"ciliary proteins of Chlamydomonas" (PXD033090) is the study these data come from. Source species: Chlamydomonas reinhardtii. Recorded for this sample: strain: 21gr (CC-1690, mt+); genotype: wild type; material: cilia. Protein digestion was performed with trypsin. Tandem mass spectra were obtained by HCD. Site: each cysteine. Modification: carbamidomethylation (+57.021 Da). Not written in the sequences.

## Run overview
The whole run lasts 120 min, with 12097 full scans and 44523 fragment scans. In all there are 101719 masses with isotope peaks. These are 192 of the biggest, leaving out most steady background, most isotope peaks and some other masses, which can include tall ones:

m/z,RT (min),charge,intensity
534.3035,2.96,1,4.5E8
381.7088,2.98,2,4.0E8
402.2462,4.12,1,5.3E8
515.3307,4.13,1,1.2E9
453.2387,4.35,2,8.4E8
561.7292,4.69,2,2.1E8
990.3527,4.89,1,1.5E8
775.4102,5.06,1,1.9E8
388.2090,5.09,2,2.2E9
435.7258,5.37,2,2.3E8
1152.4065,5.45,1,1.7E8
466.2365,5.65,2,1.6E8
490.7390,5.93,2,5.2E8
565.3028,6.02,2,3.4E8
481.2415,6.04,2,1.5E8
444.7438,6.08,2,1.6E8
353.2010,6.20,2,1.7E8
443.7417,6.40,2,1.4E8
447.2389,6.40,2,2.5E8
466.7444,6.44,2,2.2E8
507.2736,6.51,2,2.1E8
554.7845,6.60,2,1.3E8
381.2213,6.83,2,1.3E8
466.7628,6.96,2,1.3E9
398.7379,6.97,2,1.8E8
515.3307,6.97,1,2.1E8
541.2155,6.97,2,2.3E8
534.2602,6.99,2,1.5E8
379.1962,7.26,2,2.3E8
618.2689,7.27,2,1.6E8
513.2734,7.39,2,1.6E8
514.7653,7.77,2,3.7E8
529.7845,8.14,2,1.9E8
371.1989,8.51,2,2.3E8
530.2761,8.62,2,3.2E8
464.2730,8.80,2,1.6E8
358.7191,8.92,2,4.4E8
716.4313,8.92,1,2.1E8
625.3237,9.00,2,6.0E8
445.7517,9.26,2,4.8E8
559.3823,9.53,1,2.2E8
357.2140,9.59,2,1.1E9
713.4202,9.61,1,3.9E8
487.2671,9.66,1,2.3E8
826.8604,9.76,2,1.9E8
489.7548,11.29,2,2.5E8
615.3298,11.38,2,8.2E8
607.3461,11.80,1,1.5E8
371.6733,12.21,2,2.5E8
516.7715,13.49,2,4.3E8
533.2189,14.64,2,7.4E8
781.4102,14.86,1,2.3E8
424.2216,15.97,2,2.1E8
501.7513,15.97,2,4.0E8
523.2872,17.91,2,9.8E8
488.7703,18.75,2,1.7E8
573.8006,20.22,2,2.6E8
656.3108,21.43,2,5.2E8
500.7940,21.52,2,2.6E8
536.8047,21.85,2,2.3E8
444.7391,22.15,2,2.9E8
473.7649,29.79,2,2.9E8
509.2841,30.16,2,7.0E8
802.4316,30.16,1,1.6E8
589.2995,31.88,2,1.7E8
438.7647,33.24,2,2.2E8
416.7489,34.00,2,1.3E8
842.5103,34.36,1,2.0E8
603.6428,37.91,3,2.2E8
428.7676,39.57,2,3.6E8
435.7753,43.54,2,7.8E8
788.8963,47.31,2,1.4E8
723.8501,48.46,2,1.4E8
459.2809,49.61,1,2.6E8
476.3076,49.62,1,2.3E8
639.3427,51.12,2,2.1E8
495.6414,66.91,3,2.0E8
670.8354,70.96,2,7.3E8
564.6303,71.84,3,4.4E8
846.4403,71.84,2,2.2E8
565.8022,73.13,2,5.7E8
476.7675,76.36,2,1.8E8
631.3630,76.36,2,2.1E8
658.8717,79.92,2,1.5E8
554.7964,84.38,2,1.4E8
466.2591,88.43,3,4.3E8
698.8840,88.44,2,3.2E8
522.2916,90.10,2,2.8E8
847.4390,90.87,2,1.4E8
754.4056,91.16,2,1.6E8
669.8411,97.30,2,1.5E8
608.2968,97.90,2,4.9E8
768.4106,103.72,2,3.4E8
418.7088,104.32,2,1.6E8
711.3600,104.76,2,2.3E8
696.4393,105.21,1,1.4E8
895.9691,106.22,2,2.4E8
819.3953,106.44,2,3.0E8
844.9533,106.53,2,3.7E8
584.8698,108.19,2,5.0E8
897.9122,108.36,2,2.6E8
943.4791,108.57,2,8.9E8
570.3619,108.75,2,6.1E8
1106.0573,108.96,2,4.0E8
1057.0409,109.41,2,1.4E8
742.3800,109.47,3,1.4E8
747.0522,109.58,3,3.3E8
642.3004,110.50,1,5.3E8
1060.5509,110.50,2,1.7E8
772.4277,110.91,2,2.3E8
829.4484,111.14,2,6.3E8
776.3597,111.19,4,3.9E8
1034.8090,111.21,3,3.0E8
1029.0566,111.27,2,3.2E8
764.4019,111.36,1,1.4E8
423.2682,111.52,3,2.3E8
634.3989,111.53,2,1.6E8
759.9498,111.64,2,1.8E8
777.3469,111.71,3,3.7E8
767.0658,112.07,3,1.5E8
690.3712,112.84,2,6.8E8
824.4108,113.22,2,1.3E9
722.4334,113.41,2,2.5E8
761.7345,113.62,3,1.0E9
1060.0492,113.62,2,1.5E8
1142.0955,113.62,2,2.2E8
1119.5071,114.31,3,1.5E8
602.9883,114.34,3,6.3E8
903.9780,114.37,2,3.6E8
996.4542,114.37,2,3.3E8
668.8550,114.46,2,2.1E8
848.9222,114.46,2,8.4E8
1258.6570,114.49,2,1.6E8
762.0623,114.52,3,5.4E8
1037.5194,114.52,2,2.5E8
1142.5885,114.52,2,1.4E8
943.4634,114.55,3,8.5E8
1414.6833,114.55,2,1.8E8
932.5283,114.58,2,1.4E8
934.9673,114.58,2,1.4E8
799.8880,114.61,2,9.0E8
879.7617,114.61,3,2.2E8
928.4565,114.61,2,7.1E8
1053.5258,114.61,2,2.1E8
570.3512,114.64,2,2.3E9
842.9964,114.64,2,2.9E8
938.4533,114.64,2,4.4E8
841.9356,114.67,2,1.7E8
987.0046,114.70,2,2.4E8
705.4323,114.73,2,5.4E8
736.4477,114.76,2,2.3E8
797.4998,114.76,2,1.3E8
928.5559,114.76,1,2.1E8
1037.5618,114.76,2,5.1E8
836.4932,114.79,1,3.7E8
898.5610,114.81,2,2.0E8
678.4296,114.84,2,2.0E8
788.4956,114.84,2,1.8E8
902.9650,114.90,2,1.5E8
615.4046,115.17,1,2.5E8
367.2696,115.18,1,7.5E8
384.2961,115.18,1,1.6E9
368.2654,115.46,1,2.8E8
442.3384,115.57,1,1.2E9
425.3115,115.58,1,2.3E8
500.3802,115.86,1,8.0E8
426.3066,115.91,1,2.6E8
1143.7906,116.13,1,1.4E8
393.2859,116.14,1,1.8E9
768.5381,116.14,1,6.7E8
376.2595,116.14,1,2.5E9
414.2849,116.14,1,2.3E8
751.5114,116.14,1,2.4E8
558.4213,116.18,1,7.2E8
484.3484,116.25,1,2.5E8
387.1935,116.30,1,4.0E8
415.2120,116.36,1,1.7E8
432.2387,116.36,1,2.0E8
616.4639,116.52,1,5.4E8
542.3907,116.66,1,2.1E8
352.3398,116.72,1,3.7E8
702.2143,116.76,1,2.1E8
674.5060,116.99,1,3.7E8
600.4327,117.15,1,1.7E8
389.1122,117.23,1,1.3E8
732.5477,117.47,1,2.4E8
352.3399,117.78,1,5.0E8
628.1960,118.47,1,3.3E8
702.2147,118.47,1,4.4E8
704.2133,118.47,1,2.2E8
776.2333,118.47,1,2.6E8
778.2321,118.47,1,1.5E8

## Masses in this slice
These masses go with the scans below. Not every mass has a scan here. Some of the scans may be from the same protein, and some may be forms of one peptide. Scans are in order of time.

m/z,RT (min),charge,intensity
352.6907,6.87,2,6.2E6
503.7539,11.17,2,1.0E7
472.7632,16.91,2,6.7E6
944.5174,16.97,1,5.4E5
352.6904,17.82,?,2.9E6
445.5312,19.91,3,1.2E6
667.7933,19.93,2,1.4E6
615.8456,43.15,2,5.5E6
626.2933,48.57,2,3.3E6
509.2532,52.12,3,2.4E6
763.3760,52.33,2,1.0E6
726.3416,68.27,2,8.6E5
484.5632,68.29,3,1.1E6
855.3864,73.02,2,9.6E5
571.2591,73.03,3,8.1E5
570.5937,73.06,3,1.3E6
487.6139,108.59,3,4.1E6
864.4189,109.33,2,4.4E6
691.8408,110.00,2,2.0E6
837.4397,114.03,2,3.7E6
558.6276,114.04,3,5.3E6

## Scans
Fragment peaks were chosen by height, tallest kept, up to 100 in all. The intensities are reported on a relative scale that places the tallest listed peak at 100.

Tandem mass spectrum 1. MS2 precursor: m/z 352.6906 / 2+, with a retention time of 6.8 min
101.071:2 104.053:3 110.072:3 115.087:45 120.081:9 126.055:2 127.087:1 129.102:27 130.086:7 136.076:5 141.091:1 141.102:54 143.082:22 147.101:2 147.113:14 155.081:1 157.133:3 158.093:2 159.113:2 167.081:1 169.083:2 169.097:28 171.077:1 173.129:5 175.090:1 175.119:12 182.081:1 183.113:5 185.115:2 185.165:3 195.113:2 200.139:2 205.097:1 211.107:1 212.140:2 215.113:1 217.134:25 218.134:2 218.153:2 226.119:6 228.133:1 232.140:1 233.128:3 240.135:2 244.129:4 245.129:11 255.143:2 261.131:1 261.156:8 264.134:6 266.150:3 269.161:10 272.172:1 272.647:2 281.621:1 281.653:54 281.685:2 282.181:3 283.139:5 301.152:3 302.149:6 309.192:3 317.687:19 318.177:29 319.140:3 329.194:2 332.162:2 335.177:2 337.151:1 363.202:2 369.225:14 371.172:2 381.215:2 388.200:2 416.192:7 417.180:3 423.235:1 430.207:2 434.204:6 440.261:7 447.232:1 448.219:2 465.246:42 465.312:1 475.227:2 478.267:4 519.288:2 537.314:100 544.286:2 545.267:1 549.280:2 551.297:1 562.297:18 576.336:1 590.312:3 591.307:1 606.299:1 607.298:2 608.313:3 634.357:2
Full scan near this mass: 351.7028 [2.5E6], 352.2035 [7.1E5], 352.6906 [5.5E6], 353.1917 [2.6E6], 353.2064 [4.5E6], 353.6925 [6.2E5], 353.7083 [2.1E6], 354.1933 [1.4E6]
Match: AAPFGNK
Est. probability: 98%
Peaks accounted for:
147.113: y1
261.156: y2
318.177: y3
465.246: y4
233.128: y4^2
562.297: y5
281.653: y5^2
143.082: b2
240.135: b3
129.102: y1-18
130.086: y1-17
244.129: y2-17
301.152: y3-17
447.232: y4-18
448.219: y4-17
545.267: y5-17
115.087: a2
212.140: a3
302.149: int(PFG)
319.140: int(FGN)
416.192: int(PFGN)
120.081: imm(F)

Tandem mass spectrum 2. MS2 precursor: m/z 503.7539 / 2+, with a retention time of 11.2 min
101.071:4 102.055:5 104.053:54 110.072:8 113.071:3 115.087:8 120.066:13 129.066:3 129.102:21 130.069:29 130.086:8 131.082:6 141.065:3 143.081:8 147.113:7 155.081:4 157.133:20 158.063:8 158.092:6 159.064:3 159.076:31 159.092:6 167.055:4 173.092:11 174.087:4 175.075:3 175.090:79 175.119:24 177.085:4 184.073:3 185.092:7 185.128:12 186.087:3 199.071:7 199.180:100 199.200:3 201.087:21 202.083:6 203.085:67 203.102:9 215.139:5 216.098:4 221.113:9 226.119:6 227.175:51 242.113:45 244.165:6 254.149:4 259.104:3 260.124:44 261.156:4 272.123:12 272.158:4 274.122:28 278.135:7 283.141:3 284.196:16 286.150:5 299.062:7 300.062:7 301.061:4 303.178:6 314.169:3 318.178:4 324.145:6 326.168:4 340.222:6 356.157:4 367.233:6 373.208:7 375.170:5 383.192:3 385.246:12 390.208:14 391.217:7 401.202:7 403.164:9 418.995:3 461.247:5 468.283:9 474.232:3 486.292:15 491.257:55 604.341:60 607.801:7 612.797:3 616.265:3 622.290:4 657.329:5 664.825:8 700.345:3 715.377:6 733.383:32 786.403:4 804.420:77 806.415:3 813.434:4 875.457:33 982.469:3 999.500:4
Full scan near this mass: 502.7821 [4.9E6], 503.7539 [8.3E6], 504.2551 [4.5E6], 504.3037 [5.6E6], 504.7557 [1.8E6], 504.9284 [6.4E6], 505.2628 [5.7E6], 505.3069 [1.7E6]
Match: MAAEITSQR
Est. probability: 99%
Peaks accounted for:
175.119: y1
303.178: y2
390.208: y3
491.257: y4
604.341: y5
733.383: y6
804.420: y7
875.457: y8
203.085: b2
274.122: b3
403.164: b4
158.092: y1-17
286.150: y2-17
474.232: y4-17
715.377: y6-18
786.403: y7-18
175.090: a2
375.170: a4
115.087: int(AA-28)
143.081: int(AA)
173.092: int(AE-28)
201.087: int(AE)
215.139: int(IT)
216.098: int(SQ)
272.123: int(AAE)
314.169: int(AEI)
101.071: imm(Q)
102.055: imm(E)
104.053: imm(M)

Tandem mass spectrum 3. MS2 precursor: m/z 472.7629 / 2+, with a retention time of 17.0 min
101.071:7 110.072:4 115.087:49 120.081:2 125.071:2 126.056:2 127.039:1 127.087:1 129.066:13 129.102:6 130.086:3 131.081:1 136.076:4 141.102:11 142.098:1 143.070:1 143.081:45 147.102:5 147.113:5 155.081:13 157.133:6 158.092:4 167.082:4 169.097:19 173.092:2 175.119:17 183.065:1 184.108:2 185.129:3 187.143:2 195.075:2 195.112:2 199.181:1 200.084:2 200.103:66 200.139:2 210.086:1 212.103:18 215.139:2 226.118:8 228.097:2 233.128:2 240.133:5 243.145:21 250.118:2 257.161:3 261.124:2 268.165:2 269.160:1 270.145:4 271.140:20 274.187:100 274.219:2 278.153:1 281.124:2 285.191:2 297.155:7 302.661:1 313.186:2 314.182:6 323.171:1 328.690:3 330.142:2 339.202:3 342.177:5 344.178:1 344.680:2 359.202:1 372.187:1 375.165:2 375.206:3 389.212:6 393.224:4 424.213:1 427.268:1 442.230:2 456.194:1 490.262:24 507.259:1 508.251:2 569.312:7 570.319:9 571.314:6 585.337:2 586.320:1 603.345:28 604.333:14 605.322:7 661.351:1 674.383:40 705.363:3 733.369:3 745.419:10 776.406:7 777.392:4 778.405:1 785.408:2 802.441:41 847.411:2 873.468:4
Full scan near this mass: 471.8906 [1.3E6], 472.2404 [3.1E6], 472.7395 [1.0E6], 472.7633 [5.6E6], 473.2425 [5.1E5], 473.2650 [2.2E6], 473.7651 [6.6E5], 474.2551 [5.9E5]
Match: AAGAALTDVR
Est. probability: 99%
Peaks accounted for:
175.119: y1
274.187: y2
389.212: y3
490.262: y4
603.345: y5
674.383: y6
745.419: y7
802.441: y8
143.081: b2
200.103: b3
271.140: b4
342.177: b5
158.092: y1-17
257.161: y2-17
372.187: y3-17
585.337: y5-18
586.320: y5-17
328.690: y6-18^2
785.408: y8-17
125.071: b2-18
115.087: a2
243.145: a4
314.182: a5
101.071: int(AG-28)
129.066: int(AG)
157.133: int(AL-28)
185.129: int(AL)
187.143: int(LT-28)
215.139: int(LT)
313.186: int(GAAL)
Further peaks fit a co-eluting peptide: APATPNAFR, charge 2, m/z 472.75; its peaks: b2 169.097, b3 240.133, y3 393.224, y6 705.363, y7 776.406

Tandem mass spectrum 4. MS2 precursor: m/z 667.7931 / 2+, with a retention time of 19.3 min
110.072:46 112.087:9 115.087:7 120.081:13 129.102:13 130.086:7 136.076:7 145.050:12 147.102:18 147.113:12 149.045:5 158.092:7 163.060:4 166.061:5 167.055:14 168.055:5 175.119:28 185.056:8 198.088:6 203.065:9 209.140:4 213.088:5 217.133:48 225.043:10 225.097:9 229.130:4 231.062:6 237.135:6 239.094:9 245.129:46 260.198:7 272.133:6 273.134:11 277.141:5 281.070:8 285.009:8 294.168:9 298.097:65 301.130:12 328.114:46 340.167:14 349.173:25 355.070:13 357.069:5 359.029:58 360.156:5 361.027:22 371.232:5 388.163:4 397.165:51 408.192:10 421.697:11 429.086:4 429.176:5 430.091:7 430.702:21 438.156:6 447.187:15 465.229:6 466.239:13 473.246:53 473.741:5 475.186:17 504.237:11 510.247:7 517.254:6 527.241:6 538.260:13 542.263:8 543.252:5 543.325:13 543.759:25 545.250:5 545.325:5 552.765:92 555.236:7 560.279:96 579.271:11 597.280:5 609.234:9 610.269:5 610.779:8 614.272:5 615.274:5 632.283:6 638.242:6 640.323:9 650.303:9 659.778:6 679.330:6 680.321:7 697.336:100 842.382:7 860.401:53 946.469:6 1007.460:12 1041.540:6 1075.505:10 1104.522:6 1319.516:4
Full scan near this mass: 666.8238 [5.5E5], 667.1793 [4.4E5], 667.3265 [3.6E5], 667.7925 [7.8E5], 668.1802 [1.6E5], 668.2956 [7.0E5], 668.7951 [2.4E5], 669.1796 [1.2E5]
Match: DDPFYHSPSNR
Est. probability: 99%
Peaks accounted for:
175.119: y1
473.246: y4
560.279: y5
697.336: y6
349.173: y6^2
860.401: y7
430.702: y7^2
1007.460: y8
504.237: y8^2
1104.522: y9
552.765: y9^2
610.269: y10^2
231.062: b2
328.114: b3
475.186: b4
638.242: b5
158.092: y1-17
272.133: y2-17
542.263: y5-18
543.252: y5-17
679.330: y6-18
340.167: y6-18^2
842.382: y7-18
421.697: y7-18^2
543.759: y9-18^2
203.065: a2
447.187: a4
213.088: int(DP)
217.133: int(PF-28)
225.097: int(HS)
245.129: int(PF)
273.134: int(YH-28)
301.130: int(YH)
360.156: int(DPF)
388.163: int(YHS)
408.192: int(PFY)
545.250: int(PFYH)
632.283: int(PFYHS)
110.072: imm(H)
112.087: imm(R-17)
120.081: imm(F)
136.076: imm(Y)

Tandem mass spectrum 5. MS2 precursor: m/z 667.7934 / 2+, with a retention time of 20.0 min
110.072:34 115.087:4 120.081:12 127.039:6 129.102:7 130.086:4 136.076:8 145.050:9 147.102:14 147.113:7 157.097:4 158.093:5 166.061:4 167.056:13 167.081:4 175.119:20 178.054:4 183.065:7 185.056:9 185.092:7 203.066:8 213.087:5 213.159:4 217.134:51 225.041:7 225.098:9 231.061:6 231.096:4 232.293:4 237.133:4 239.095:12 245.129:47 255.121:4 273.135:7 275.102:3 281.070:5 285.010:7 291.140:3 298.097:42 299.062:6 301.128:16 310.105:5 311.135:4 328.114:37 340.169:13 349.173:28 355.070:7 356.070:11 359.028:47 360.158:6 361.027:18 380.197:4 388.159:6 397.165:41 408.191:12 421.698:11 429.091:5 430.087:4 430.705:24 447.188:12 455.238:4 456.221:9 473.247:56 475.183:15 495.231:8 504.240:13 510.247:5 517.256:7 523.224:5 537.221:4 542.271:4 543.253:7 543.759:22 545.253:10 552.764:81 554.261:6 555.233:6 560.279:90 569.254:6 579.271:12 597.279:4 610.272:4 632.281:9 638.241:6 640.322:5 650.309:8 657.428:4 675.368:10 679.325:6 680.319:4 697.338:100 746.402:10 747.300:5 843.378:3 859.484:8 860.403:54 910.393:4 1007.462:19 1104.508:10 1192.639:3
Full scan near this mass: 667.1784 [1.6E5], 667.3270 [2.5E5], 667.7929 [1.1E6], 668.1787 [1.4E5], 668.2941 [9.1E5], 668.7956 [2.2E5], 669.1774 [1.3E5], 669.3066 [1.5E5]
The same precursor as scan 4. Recurring here: scan 4's y6, y6^2, y7, y7^2, y8, y8^2, y9^2 and y10^2.
Match: DDPFYHSPSNR
Est. probability: 99%
Peaks accounted for:
175.119: y1
473.247: y4
560.279: y5
697.338: y6
349.173: y6^2
860.403: y7
430.705: y7^2
1007.462: y8
504.240: y8^2
552.764: y9^2
610.272: y10^2
231.061: b2
328.114: b3
475.183: b4
638.241: b5
388.159: b6^2
158.093: y1-17
455.238: y4-18
456.221: y4-17
542.271: y5-18
543.253: y5-17
679.325: y6-18
680.319: y6-17
340.169: y6-18^2
843.378: y7-17
421.698: y7-18^2
495.231: y8-18^2
543.759: y9-18^2
310.105: b3-18
203.066: a2
447.188: a4
157.097: int(SP-28)
167.081: int(SP-18)
185.092: int(SP)
213.087: int(DP)
217.134: int(PF-28)
225.098: int(HS)
245.129: int(PF)
273.135: int(YH-28)
301.128: int(YH)
360.158: int(DPF)
408.191: int(PFY)
545.253: int(PFYH)
632.281: int(PFYHS)
110.072: imm(H)
120.081: imm(F)
136.076: imm(Y)

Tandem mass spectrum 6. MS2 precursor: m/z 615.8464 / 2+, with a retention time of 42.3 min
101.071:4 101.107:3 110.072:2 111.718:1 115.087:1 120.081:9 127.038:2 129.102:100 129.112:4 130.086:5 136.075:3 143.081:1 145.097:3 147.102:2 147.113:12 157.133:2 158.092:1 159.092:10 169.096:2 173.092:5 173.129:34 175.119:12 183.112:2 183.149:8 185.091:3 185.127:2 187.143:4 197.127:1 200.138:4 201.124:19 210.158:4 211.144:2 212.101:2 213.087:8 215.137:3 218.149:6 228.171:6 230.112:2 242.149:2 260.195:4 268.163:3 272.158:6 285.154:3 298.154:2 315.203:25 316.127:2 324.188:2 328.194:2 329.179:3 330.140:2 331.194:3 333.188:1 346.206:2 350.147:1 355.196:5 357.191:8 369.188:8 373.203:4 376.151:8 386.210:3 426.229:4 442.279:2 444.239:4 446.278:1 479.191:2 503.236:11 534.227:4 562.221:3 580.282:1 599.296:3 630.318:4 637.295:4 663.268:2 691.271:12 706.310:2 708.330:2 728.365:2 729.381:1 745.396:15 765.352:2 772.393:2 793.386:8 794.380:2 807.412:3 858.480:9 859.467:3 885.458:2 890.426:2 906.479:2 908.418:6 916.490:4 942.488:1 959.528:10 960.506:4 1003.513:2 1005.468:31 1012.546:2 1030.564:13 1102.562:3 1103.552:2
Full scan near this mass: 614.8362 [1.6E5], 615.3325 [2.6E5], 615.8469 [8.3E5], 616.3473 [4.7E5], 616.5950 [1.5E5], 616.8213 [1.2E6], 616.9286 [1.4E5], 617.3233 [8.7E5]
Match: SIATLQSNQLR
Est. probability: 99%
Peaks accounted for:
175.119: y1
745.396: y6
858.480: y7
959.528: y8
1030.564: y9
201.124: b2
272.158: b3
158.092: y1-17
728.365: y6-17
1012.546: y9-18
183.112: b2-18
355.196: b4-18
173.129: a2
329.179: int(LQS)
330.140: int(QSN)
101.071: imm(Q)
Further peaks fit a co-eluting peptide: KVPDYWEPAK, charge 2, m/z 616.82; its peaks: y1 147.113, y2 218.149, b2 228.171, y3 315.203, y6 793.386, y7 908.418, y8 1005.468

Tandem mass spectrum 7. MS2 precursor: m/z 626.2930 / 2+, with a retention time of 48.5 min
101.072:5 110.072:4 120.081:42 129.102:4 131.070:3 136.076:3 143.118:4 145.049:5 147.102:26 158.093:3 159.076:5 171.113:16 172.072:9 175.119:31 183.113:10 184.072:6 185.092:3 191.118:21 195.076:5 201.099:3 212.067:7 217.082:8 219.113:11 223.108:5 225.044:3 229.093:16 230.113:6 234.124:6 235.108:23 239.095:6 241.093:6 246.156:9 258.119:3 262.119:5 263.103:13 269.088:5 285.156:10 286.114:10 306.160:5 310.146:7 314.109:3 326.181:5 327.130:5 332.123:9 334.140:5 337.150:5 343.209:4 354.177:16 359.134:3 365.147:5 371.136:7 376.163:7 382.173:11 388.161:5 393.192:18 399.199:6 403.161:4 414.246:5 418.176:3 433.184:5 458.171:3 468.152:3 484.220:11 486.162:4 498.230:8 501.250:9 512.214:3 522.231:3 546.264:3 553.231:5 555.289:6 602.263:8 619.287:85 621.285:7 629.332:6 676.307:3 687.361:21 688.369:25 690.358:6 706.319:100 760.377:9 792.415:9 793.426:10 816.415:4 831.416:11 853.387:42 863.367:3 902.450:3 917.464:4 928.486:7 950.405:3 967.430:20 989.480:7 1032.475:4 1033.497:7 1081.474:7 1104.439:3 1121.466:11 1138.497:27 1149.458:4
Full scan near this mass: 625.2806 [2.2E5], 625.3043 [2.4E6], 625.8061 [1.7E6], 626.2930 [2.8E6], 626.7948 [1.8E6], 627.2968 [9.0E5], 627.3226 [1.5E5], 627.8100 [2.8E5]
Match: IGNNFSPESMR
Est. probability: 99%
Peaks accounted for:
175.119: y1
306.160: y2
393.192: y3
522.231: y4
619.287: y5
310.146: y5^2
706.319: y6
853.387: y7
967.430: y8
484.220: y8^2
1081.474: y9
1138.497: y10
171.113: b2
285.156: b3
399.199: b4
546.264: b5
158.093: y1-17
376.163: y3-17
602.263: y5-17
950.405: y8-17
1121.466: y10-17
382.173: b4-17
143.118: a2
172.072: int(GN)
185.092: int(SP)
201.099: int(NN-28)
217.082: int(ES)
229.093: int(NN)
234.124: int(NF-28)
235.108: int(FS)
262.119: int(NF)
286.114: int(GNN)
433.184: int(GNNF)
120.081: imm(F)

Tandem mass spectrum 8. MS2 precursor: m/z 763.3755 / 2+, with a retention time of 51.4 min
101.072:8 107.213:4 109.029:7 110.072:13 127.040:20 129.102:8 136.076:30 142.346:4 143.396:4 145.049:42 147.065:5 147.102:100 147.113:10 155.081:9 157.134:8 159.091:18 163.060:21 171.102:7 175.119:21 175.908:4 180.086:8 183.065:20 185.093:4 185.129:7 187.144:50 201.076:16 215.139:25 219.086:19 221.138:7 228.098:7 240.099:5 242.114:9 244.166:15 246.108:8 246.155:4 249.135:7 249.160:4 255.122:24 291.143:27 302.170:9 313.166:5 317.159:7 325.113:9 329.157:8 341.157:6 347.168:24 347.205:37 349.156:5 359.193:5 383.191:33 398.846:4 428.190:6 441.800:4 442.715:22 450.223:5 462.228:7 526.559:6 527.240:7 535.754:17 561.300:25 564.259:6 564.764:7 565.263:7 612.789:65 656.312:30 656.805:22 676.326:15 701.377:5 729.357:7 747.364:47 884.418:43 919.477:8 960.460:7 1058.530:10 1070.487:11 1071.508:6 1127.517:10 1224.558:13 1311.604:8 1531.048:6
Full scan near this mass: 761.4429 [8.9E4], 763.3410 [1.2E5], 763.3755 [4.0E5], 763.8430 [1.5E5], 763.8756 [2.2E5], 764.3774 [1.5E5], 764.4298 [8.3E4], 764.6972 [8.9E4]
Match: TLSPGWHADVDTAR
Est. probability: 99%
Peaks accounted for:
175.119: y1
246.155: y2
347.205: y3
462.228: y4
561.300: y5
676.326: y6
747.364: y7
884.418: y8
442.715: y8^2
1070.487: y9
535.754: y9^2
1127.517: y10
564.259: y10^2
1224.558: y11
612.789: y11^2
1311.604: y12
656.312: y12^2
215.139: b2
302.170: b3
729.357: y7-18
527.240: y9-17^2
187.144: a2
155.081: int(PG)
185.093: int(SP)
242.114: int(SPG)
341.157: int(PGW)
428.190: int(SPGW)
110.072: imm(H)
159.091: imm(W)
564.764: y10^2 13C
565.263: y10^2 13C2

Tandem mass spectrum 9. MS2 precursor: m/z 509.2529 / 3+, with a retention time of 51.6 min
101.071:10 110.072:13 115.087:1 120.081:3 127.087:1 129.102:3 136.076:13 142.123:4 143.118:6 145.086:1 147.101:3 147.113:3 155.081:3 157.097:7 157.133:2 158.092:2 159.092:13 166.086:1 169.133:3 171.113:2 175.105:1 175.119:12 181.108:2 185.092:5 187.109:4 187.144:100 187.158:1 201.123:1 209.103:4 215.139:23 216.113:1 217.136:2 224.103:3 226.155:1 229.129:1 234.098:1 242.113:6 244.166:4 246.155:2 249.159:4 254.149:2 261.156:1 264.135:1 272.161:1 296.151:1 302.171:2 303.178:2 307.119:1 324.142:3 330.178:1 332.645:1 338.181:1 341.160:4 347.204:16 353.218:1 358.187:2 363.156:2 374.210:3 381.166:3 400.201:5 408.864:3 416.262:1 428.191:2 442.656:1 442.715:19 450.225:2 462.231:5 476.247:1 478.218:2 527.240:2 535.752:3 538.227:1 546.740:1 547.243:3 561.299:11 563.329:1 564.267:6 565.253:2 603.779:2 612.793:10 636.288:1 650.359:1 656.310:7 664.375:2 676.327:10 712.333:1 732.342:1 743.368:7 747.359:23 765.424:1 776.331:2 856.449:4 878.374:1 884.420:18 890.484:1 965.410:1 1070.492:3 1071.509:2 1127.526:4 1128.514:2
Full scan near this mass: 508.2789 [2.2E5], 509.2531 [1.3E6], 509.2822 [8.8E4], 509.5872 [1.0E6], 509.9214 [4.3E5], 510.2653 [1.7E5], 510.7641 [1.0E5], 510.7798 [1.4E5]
The same neutral mass as scan 8, at another charge and at about the same time. The peaks in common include scan 8's y8, y8^2, y9, y9^2, y10, y10^2, y11^2 and y12^2.
Match: TLSPGWHADVDTAR
Est. probability: 99%
Peaks accounted for:
175.119: y1
246.155: y2
347.204: y3
462.231: y4
561.299: y5
676.327: y6
747.359: y7
884.420: y8
442.715: y8^2
1070.492: y9
535.752: y9^2
1127.526: y10
564.267: y10^2
612.793: y11^2
408.864: y11^3
656.310: y12^2
215.139: b2
302.171: b3
158.092: y1-17
229.129: y2-17
330.178: y3-17
527.240: y9-17^2
603.779: y11-18^2
187.144: a2
127.087: int(PG-28)
155.081: int(PG)
157.097: int(SP-28)
181.108: int(HA-28)
185.092: int(SP)
201.123: int(LS)
209.103: int(HA)
224.103: int(SPG-18)
242.113: int(SPG)
341.160: int(PGW)
381.166: int(GWH)
428.191: int(SPGW)
478.218: int(PGWH)
110.072: imm(H)
159.092: imm(W)

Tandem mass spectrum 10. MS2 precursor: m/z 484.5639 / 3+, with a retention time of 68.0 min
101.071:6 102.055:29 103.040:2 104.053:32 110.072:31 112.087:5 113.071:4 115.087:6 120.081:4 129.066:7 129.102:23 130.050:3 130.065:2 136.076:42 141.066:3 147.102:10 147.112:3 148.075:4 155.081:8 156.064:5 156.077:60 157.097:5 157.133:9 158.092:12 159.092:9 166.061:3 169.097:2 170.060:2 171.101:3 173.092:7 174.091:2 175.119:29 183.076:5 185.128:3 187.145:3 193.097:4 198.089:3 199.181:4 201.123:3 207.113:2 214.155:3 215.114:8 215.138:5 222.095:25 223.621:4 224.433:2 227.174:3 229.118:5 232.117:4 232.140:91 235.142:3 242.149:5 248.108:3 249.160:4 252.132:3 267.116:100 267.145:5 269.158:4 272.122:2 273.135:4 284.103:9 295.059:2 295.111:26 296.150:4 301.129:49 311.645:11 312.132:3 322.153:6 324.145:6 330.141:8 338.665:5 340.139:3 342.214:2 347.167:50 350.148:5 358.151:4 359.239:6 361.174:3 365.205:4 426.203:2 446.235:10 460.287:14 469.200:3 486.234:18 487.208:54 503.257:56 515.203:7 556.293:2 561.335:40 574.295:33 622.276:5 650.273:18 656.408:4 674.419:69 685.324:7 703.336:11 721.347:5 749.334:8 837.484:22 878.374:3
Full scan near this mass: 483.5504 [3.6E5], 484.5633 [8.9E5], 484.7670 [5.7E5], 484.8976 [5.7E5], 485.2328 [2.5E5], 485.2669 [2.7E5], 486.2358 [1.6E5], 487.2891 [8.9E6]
Match: YHWYVEAGVDGR
Est. probability: 99%
Peaks accounted for:
175.119: y1
232.140: y2
347.167: y3
446.235: y4
223.621: y4^2
503.257: y5
252.132: y5^2
574.295: y6
703.336: y7
301.129: b2
487.208: b3
650.273: b4
749.334: b5
158.092: y1-17
215.114: y2-17
330.141: y3-17
486.234: y5-17
685.324: y7-18
469.200: b3-18
273.135: a2
622.276: a4
721.347: a5
101.071: int(AG-28)
129.066: int(AG)
129.102: int(GV-28)
157.097: int(GV)
201.123: int(VE-28)
229.118: int(VE)
272.122: int(GVD)
296.150: int(HW-28)
322.153: int(WY-28)
324.145: int(HW)
350.148: int(WY)
102.055: imm(E)
110.072: imm(H)
112.087: imm(R-17)
136.076: imm(Y)
159.092: imm(W)

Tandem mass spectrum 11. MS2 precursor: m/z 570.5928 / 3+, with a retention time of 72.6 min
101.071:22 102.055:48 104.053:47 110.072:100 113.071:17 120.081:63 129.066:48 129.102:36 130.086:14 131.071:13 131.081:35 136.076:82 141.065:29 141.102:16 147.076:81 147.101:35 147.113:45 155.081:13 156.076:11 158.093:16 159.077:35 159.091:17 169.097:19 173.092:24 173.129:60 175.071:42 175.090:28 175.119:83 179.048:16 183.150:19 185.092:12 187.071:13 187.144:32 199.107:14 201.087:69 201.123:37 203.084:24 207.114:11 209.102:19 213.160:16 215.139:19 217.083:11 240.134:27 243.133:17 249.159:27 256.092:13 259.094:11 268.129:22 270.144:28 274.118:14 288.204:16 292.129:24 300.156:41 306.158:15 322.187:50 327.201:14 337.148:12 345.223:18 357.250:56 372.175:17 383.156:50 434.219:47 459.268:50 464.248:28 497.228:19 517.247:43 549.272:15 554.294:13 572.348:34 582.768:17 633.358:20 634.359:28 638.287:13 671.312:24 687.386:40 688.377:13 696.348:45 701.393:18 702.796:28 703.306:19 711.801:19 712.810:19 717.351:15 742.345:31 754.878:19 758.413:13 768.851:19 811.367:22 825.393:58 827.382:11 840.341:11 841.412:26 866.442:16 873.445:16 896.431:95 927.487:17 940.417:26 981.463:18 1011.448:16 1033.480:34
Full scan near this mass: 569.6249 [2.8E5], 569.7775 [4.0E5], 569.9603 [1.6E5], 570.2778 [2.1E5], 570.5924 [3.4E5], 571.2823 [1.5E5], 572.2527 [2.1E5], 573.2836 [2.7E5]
Match: SSLEEMHAEYVGAMR
Est. probability: 99%
Peaks accounted for:
175.119: y1
306.158: y2
434.219: y4
696.348: y6
825.393: y7
896.431: y8
1033.480: y9
517.247: y9^2
582.768: y10^2
711.801: y12^2
175.071: b2
702.796: b13^2
158.093: y1-17
209.102: y4-17^2
638.287: y11-18^2
703.306: y12-17^2
270.144: b3-18
147.076: a2
372.175: int(LEE)
102.055: imm(E)
104.053: imm(M)
110.072: imm(H)
136.076: imm(Y)

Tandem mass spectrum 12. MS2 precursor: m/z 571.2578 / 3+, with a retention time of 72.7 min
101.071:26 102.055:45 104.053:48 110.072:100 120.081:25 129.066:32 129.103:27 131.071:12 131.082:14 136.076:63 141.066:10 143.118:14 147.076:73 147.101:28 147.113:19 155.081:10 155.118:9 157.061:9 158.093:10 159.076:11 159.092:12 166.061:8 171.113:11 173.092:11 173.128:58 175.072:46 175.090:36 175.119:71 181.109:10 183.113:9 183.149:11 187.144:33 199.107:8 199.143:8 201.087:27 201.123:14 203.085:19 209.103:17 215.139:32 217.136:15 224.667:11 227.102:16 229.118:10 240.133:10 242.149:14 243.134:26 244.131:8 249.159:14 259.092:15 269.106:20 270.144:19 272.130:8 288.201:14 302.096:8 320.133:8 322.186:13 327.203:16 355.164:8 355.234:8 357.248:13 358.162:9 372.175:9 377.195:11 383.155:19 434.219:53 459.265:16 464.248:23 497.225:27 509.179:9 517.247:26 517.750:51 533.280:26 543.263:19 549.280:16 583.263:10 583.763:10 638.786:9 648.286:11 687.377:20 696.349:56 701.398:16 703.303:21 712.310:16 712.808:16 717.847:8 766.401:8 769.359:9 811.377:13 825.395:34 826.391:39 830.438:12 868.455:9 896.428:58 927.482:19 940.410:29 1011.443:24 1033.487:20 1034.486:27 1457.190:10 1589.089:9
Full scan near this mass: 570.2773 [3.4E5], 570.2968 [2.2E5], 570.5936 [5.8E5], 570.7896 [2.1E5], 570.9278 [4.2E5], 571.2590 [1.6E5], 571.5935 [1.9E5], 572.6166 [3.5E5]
Match: SSLEEMHAEYVGAMR selected as M+2
Est. probability: 90%
Peaks accounted for:
175.119: y1
377.195: y3
434.219: y4
533.280: y5
696.349: y6
825.395: y7
896.428: y8
1033.487: y9
517.247: y9^2
175.072: b2
158.093: y1-17
703.303: y12-17^2
157.061: b2-18
270.144: b3-18
147.076: a2
372.175: int(LEE)
102.055: imm(E)
104.053: imm(M)
110.072: imm(H)
136.076: imm(Y)
517.750: y9^2 13C
826.391: y7 13C
1034.486: y9 13C

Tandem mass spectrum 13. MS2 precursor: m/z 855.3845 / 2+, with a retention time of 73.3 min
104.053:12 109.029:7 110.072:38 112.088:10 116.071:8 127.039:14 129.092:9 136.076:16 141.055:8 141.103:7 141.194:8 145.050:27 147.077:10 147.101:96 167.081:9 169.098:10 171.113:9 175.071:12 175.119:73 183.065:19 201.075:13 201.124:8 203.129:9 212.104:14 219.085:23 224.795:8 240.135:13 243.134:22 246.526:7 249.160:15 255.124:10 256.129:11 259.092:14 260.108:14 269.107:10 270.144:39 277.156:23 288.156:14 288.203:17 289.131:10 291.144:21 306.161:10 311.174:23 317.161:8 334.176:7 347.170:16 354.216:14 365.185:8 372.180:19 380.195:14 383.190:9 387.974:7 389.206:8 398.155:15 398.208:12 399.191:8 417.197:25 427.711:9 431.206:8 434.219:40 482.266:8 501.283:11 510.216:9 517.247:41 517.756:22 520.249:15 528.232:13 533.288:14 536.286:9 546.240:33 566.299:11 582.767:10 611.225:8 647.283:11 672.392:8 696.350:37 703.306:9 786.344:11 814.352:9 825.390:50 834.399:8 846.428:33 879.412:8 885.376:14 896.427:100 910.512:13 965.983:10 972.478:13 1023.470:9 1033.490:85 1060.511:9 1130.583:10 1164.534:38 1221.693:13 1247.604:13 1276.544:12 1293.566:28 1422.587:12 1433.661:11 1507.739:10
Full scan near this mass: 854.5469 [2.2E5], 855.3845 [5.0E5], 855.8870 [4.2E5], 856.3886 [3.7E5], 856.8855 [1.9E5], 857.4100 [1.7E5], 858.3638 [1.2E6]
Same neutral mass as scan 11, in a different charge state. The peaks in common include that scan's y2, y4, y6, y7, y8, y9, y9^2 and y10^2.
Match: SSLEEMHAEYVGAMR
Est. probability: 99%
Peaks accounted for:
175.119: y1
306.161: y2
434.219: y4
533.288: y5
696.350: y6
825.390: y7
896.427: y8
1033.490: y9
517.247: y9^2
1164.534: y10
582.767: y10^2
1293.566: y11
647.283: y11^2
175.071: b2
288.156: b3
417.197: b4
546.240: b5
885.376: b8
1276.544: b11
289.131: y2-17
879.412: y8-17
703.306: y12-17^2
270.144: b3-18
399.191: b4-18
528.232: b5-18
147.077: a2
389.206: a4
201.124: int(SL)
243.134: int(LE)
259.092: int(EE)
260.108: int(GAM)
269.107: int(MH)
104.053: imm(M)
110.072: imm(H)
112.088: imm(R-17)
136.076: imm(Y)

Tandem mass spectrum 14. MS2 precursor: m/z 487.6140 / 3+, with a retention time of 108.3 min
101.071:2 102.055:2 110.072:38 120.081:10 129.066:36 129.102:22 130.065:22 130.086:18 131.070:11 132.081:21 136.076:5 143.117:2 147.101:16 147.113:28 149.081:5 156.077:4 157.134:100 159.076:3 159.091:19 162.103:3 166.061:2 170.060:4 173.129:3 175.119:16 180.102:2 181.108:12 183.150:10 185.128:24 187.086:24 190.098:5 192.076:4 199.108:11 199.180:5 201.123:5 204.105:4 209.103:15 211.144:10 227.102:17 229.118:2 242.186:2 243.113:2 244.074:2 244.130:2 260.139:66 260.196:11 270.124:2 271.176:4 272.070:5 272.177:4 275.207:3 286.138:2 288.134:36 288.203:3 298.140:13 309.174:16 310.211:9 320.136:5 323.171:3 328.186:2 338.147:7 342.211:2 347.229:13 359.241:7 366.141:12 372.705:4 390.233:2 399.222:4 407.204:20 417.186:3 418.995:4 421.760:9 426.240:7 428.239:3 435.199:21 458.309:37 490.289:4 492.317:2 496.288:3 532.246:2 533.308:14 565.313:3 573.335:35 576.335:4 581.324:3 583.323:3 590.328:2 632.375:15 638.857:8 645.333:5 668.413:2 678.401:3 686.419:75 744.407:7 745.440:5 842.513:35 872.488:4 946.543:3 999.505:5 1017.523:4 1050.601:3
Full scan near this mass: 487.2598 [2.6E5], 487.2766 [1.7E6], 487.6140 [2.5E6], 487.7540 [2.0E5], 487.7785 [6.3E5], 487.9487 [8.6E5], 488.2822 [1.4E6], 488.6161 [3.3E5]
Match: ALPEAHPLVWSLK
Est. probability: 99%
Peaks accounted for:
147.113: y1
260.196: y2
347.229: y3
533.308: y4
632.375: y5
842.513: y7
421.760: y7^2
490.289: y8^2
1050.601: y9
590.328: y10^2
638.857: y11^2
426.240: y11^3
185.128: b2
129.102: y1-18
130.086: y1-17
242.186: y2-18
581.324: y10-18^2
157.134: a2
298.140: int(PEA)
310.211: int(PLV)
320.136: int(EAH-18)
338.147: int(EAH)
435.199: int(PEAH)
496.288: int(PLVW)
583.323: int(PLVWS)
645.333: int(PEAHPL)
102.055: imm(E)
110.072: imm(H)
159.091: imm(W)

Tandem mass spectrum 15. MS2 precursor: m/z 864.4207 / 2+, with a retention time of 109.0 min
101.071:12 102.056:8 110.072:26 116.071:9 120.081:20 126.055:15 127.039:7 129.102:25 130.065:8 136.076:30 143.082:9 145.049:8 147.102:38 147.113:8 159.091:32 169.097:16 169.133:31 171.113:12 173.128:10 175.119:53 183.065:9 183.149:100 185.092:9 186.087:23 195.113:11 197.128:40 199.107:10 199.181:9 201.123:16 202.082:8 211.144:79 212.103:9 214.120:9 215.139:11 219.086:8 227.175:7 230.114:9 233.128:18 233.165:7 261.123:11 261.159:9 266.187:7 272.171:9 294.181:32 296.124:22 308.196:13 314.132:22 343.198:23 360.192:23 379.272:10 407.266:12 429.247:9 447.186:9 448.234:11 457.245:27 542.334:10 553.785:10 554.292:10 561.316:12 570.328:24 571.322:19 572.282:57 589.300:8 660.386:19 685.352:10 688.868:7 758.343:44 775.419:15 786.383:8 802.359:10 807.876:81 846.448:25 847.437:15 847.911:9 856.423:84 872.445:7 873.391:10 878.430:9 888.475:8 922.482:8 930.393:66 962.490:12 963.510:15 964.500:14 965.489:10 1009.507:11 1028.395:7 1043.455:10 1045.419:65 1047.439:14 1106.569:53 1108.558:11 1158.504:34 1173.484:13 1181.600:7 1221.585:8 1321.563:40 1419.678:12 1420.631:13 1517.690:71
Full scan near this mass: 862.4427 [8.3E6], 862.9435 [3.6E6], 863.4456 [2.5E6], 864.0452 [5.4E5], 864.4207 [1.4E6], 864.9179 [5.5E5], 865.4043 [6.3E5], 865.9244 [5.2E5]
Match: LPPVYIN[Deamidated]GDADAYYR
Est. probability: 99%
Peaks accounted for:
175.119: y1
572.282: y4
758.343: y6
930.393: y8
1045.419: y9
1158.504: y10
1321.563: y11
1420.631: y12
1517.690: y13
807.876: y14^2
211.144: b2
308.196: b3
407.266: b4
570.328: b5
1028.395: y9-17
183.149: a2
379.272: a4
542.334: a5
294.181: int(PPV)
360.192: int(PVY)
457.245: int(PPVY)
685.352: int(PPVYIN[Deamidated])
136.076: imm(Y)

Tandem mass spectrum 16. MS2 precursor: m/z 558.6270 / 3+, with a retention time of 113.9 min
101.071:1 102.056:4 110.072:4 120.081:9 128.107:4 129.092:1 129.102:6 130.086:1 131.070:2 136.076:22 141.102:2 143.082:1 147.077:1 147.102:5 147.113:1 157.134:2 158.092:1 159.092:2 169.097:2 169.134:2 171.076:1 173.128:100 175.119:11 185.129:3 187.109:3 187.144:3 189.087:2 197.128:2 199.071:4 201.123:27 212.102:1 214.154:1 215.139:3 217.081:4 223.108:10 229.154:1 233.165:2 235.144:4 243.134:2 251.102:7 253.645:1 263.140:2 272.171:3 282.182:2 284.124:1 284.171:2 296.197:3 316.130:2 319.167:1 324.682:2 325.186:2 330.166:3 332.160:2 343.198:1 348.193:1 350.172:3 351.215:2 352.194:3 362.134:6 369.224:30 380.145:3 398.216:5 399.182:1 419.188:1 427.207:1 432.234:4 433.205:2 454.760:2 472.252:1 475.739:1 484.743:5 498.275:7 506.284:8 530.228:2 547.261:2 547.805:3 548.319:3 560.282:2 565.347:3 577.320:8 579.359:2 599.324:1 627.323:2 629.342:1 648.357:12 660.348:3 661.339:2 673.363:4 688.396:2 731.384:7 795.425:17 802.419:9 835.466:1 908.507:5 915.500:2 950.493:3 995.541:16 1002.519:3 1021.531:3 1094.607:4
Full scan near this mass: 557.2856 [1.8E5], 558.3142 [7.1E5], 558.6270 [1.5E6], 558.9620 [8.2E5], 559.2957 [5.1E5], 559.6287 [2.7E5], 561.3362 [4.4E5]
Match: SLESYVSLFAAHPPR
Est. probability: 99%
Peaks accounted for:
175.119: y1
272.171: y2
369.224: y3
506.284: y4
253.645: y4^2
577.320: y5
648.357: y6
324.682: y6^2
795.425: y7
398.216: y7^2
908.507: y8
454.760: y8^2
995.541: y9
498.275: y9^2
1094.607: y10
547.805: y10^2
629.342: y11^2
201.123: b2
330.166: b3
158.092: y1-17
351.215: y3-18
352.194: y3-17
173.128: a2
143.082: int(AA)
169.097: int(VS-18)
187.109: int(VS)
189.087: int(ES-28)
199.071: int(ES-18)
215.139: int(LE-28)
217.081: int(ES)
223.108: int(SY-28)
235.144: int(YV-28)
243.134: int(LE)
251.102: int(SY)
263.140: int(YV)
332.160: int(SYV-18)
348.193: int(SLF)
350.172: int(SYV)
362.134: int(ESY-18)
380.145: int(ESY)
427.207: int(FAAH)
102.056: imm(E)
110.072: imm(H)
120.081: imm(F)
136.076: imm(Y)

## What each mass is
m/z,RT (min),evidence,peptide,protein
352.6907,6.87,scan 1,AAPFGNK,Dynein axonemal heavy chain 7 (A0A2K3E486)
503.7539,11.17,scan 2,MAAEITSQR,Dynein axonemal heavy chain 7 (A0A2K3E486)
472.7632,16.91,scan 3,AAGAALTDVR,Dynein axonemal heavy chain 7 (A0A2K3E486)
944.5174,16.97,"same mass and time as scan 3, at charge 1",AAGAALTDVR,Dynein axonemal heavy chain 7 (A0A2K3E486)
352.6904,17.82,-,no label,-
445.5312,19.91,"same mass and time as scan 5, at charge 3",DDPFYHSPSNR,Dynein axonemal heavy chain 7 (A0A2K3E486)
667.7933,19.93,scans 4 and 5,DDPFYHSPSNR,Dynein axonemal heavy chain 7 (A0A2K3E486)
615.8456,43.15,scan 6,SIATLQSNQLR,Dynein axonemal heavy chain 7 (A0A2K3E486)
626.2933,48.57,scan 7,IGNNFSPESMR,Dynein axonemal heavy chain 7 (A0A2K3E486)
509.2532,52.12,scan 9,TLSPGWHADVDTAR,Dynein axonemal heavy chain 7 (A0A2K3E486)
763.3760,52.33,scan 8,TLSPGWHADVDTAR,Dynein axonemal heavy chain 7 (A0A2K3E486)
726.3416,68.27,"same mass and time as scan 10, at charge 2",YHWYVEAGVDGR,Dynein axonemal heavy chain 7 (A0A2K3E486)
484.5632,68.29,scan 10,YHWYVEAGVDGR,Dynein axonemal heavy chain 7 (A0A2K3E486)
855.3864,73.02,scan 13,SSLEEMHAEYVGAMR,Dynein axonemal heavy chain 7 (A0A2K3E486)
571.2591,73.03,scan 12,SSLEEMHAEYVGAMR selected as M+2,Dynein axonemal heavy chain 7 (A0A2K3E486)
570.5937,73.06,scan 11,SSLEEMHAEYVGAMR,Dynein axonemal heavy chain 7 (A0A2K3E486)
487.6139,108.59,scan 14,ALPEAHPLVWSLK,Dynein axonemal heavy chain 7 (A0A2K3E486)
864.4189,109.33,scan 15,LPPVYIN[Deamidated]GDADAYYR,Dynein axonemal heavy chain 7 (A0A2K3E486)
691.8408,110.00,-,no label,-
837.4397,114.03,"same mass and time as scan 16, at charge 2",SLESYVSLFAAHPPR,Dynein axonemal heavy chain 7 (A0A2K3E486)
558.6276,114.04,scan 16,SLESYVSLFAAHPPR,Dynein axonemal heavy chain 7 (A0A2K3E486)

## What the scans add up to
- Scans 1, 2, 3, 4, 5, 6, 7, 8, 9, 10, 11, 12, 13, 14, 15 and 16: 12 peptides of Dynein axonemal heavy chain 7 (CHLRE_02g141606v5, A0A2K3E486). These scans cover residues 18-30, 66-74, 90-118, 140-149, 240-251, 287-301, 344-357, 437-462 and 468-482 of its 4152 residues.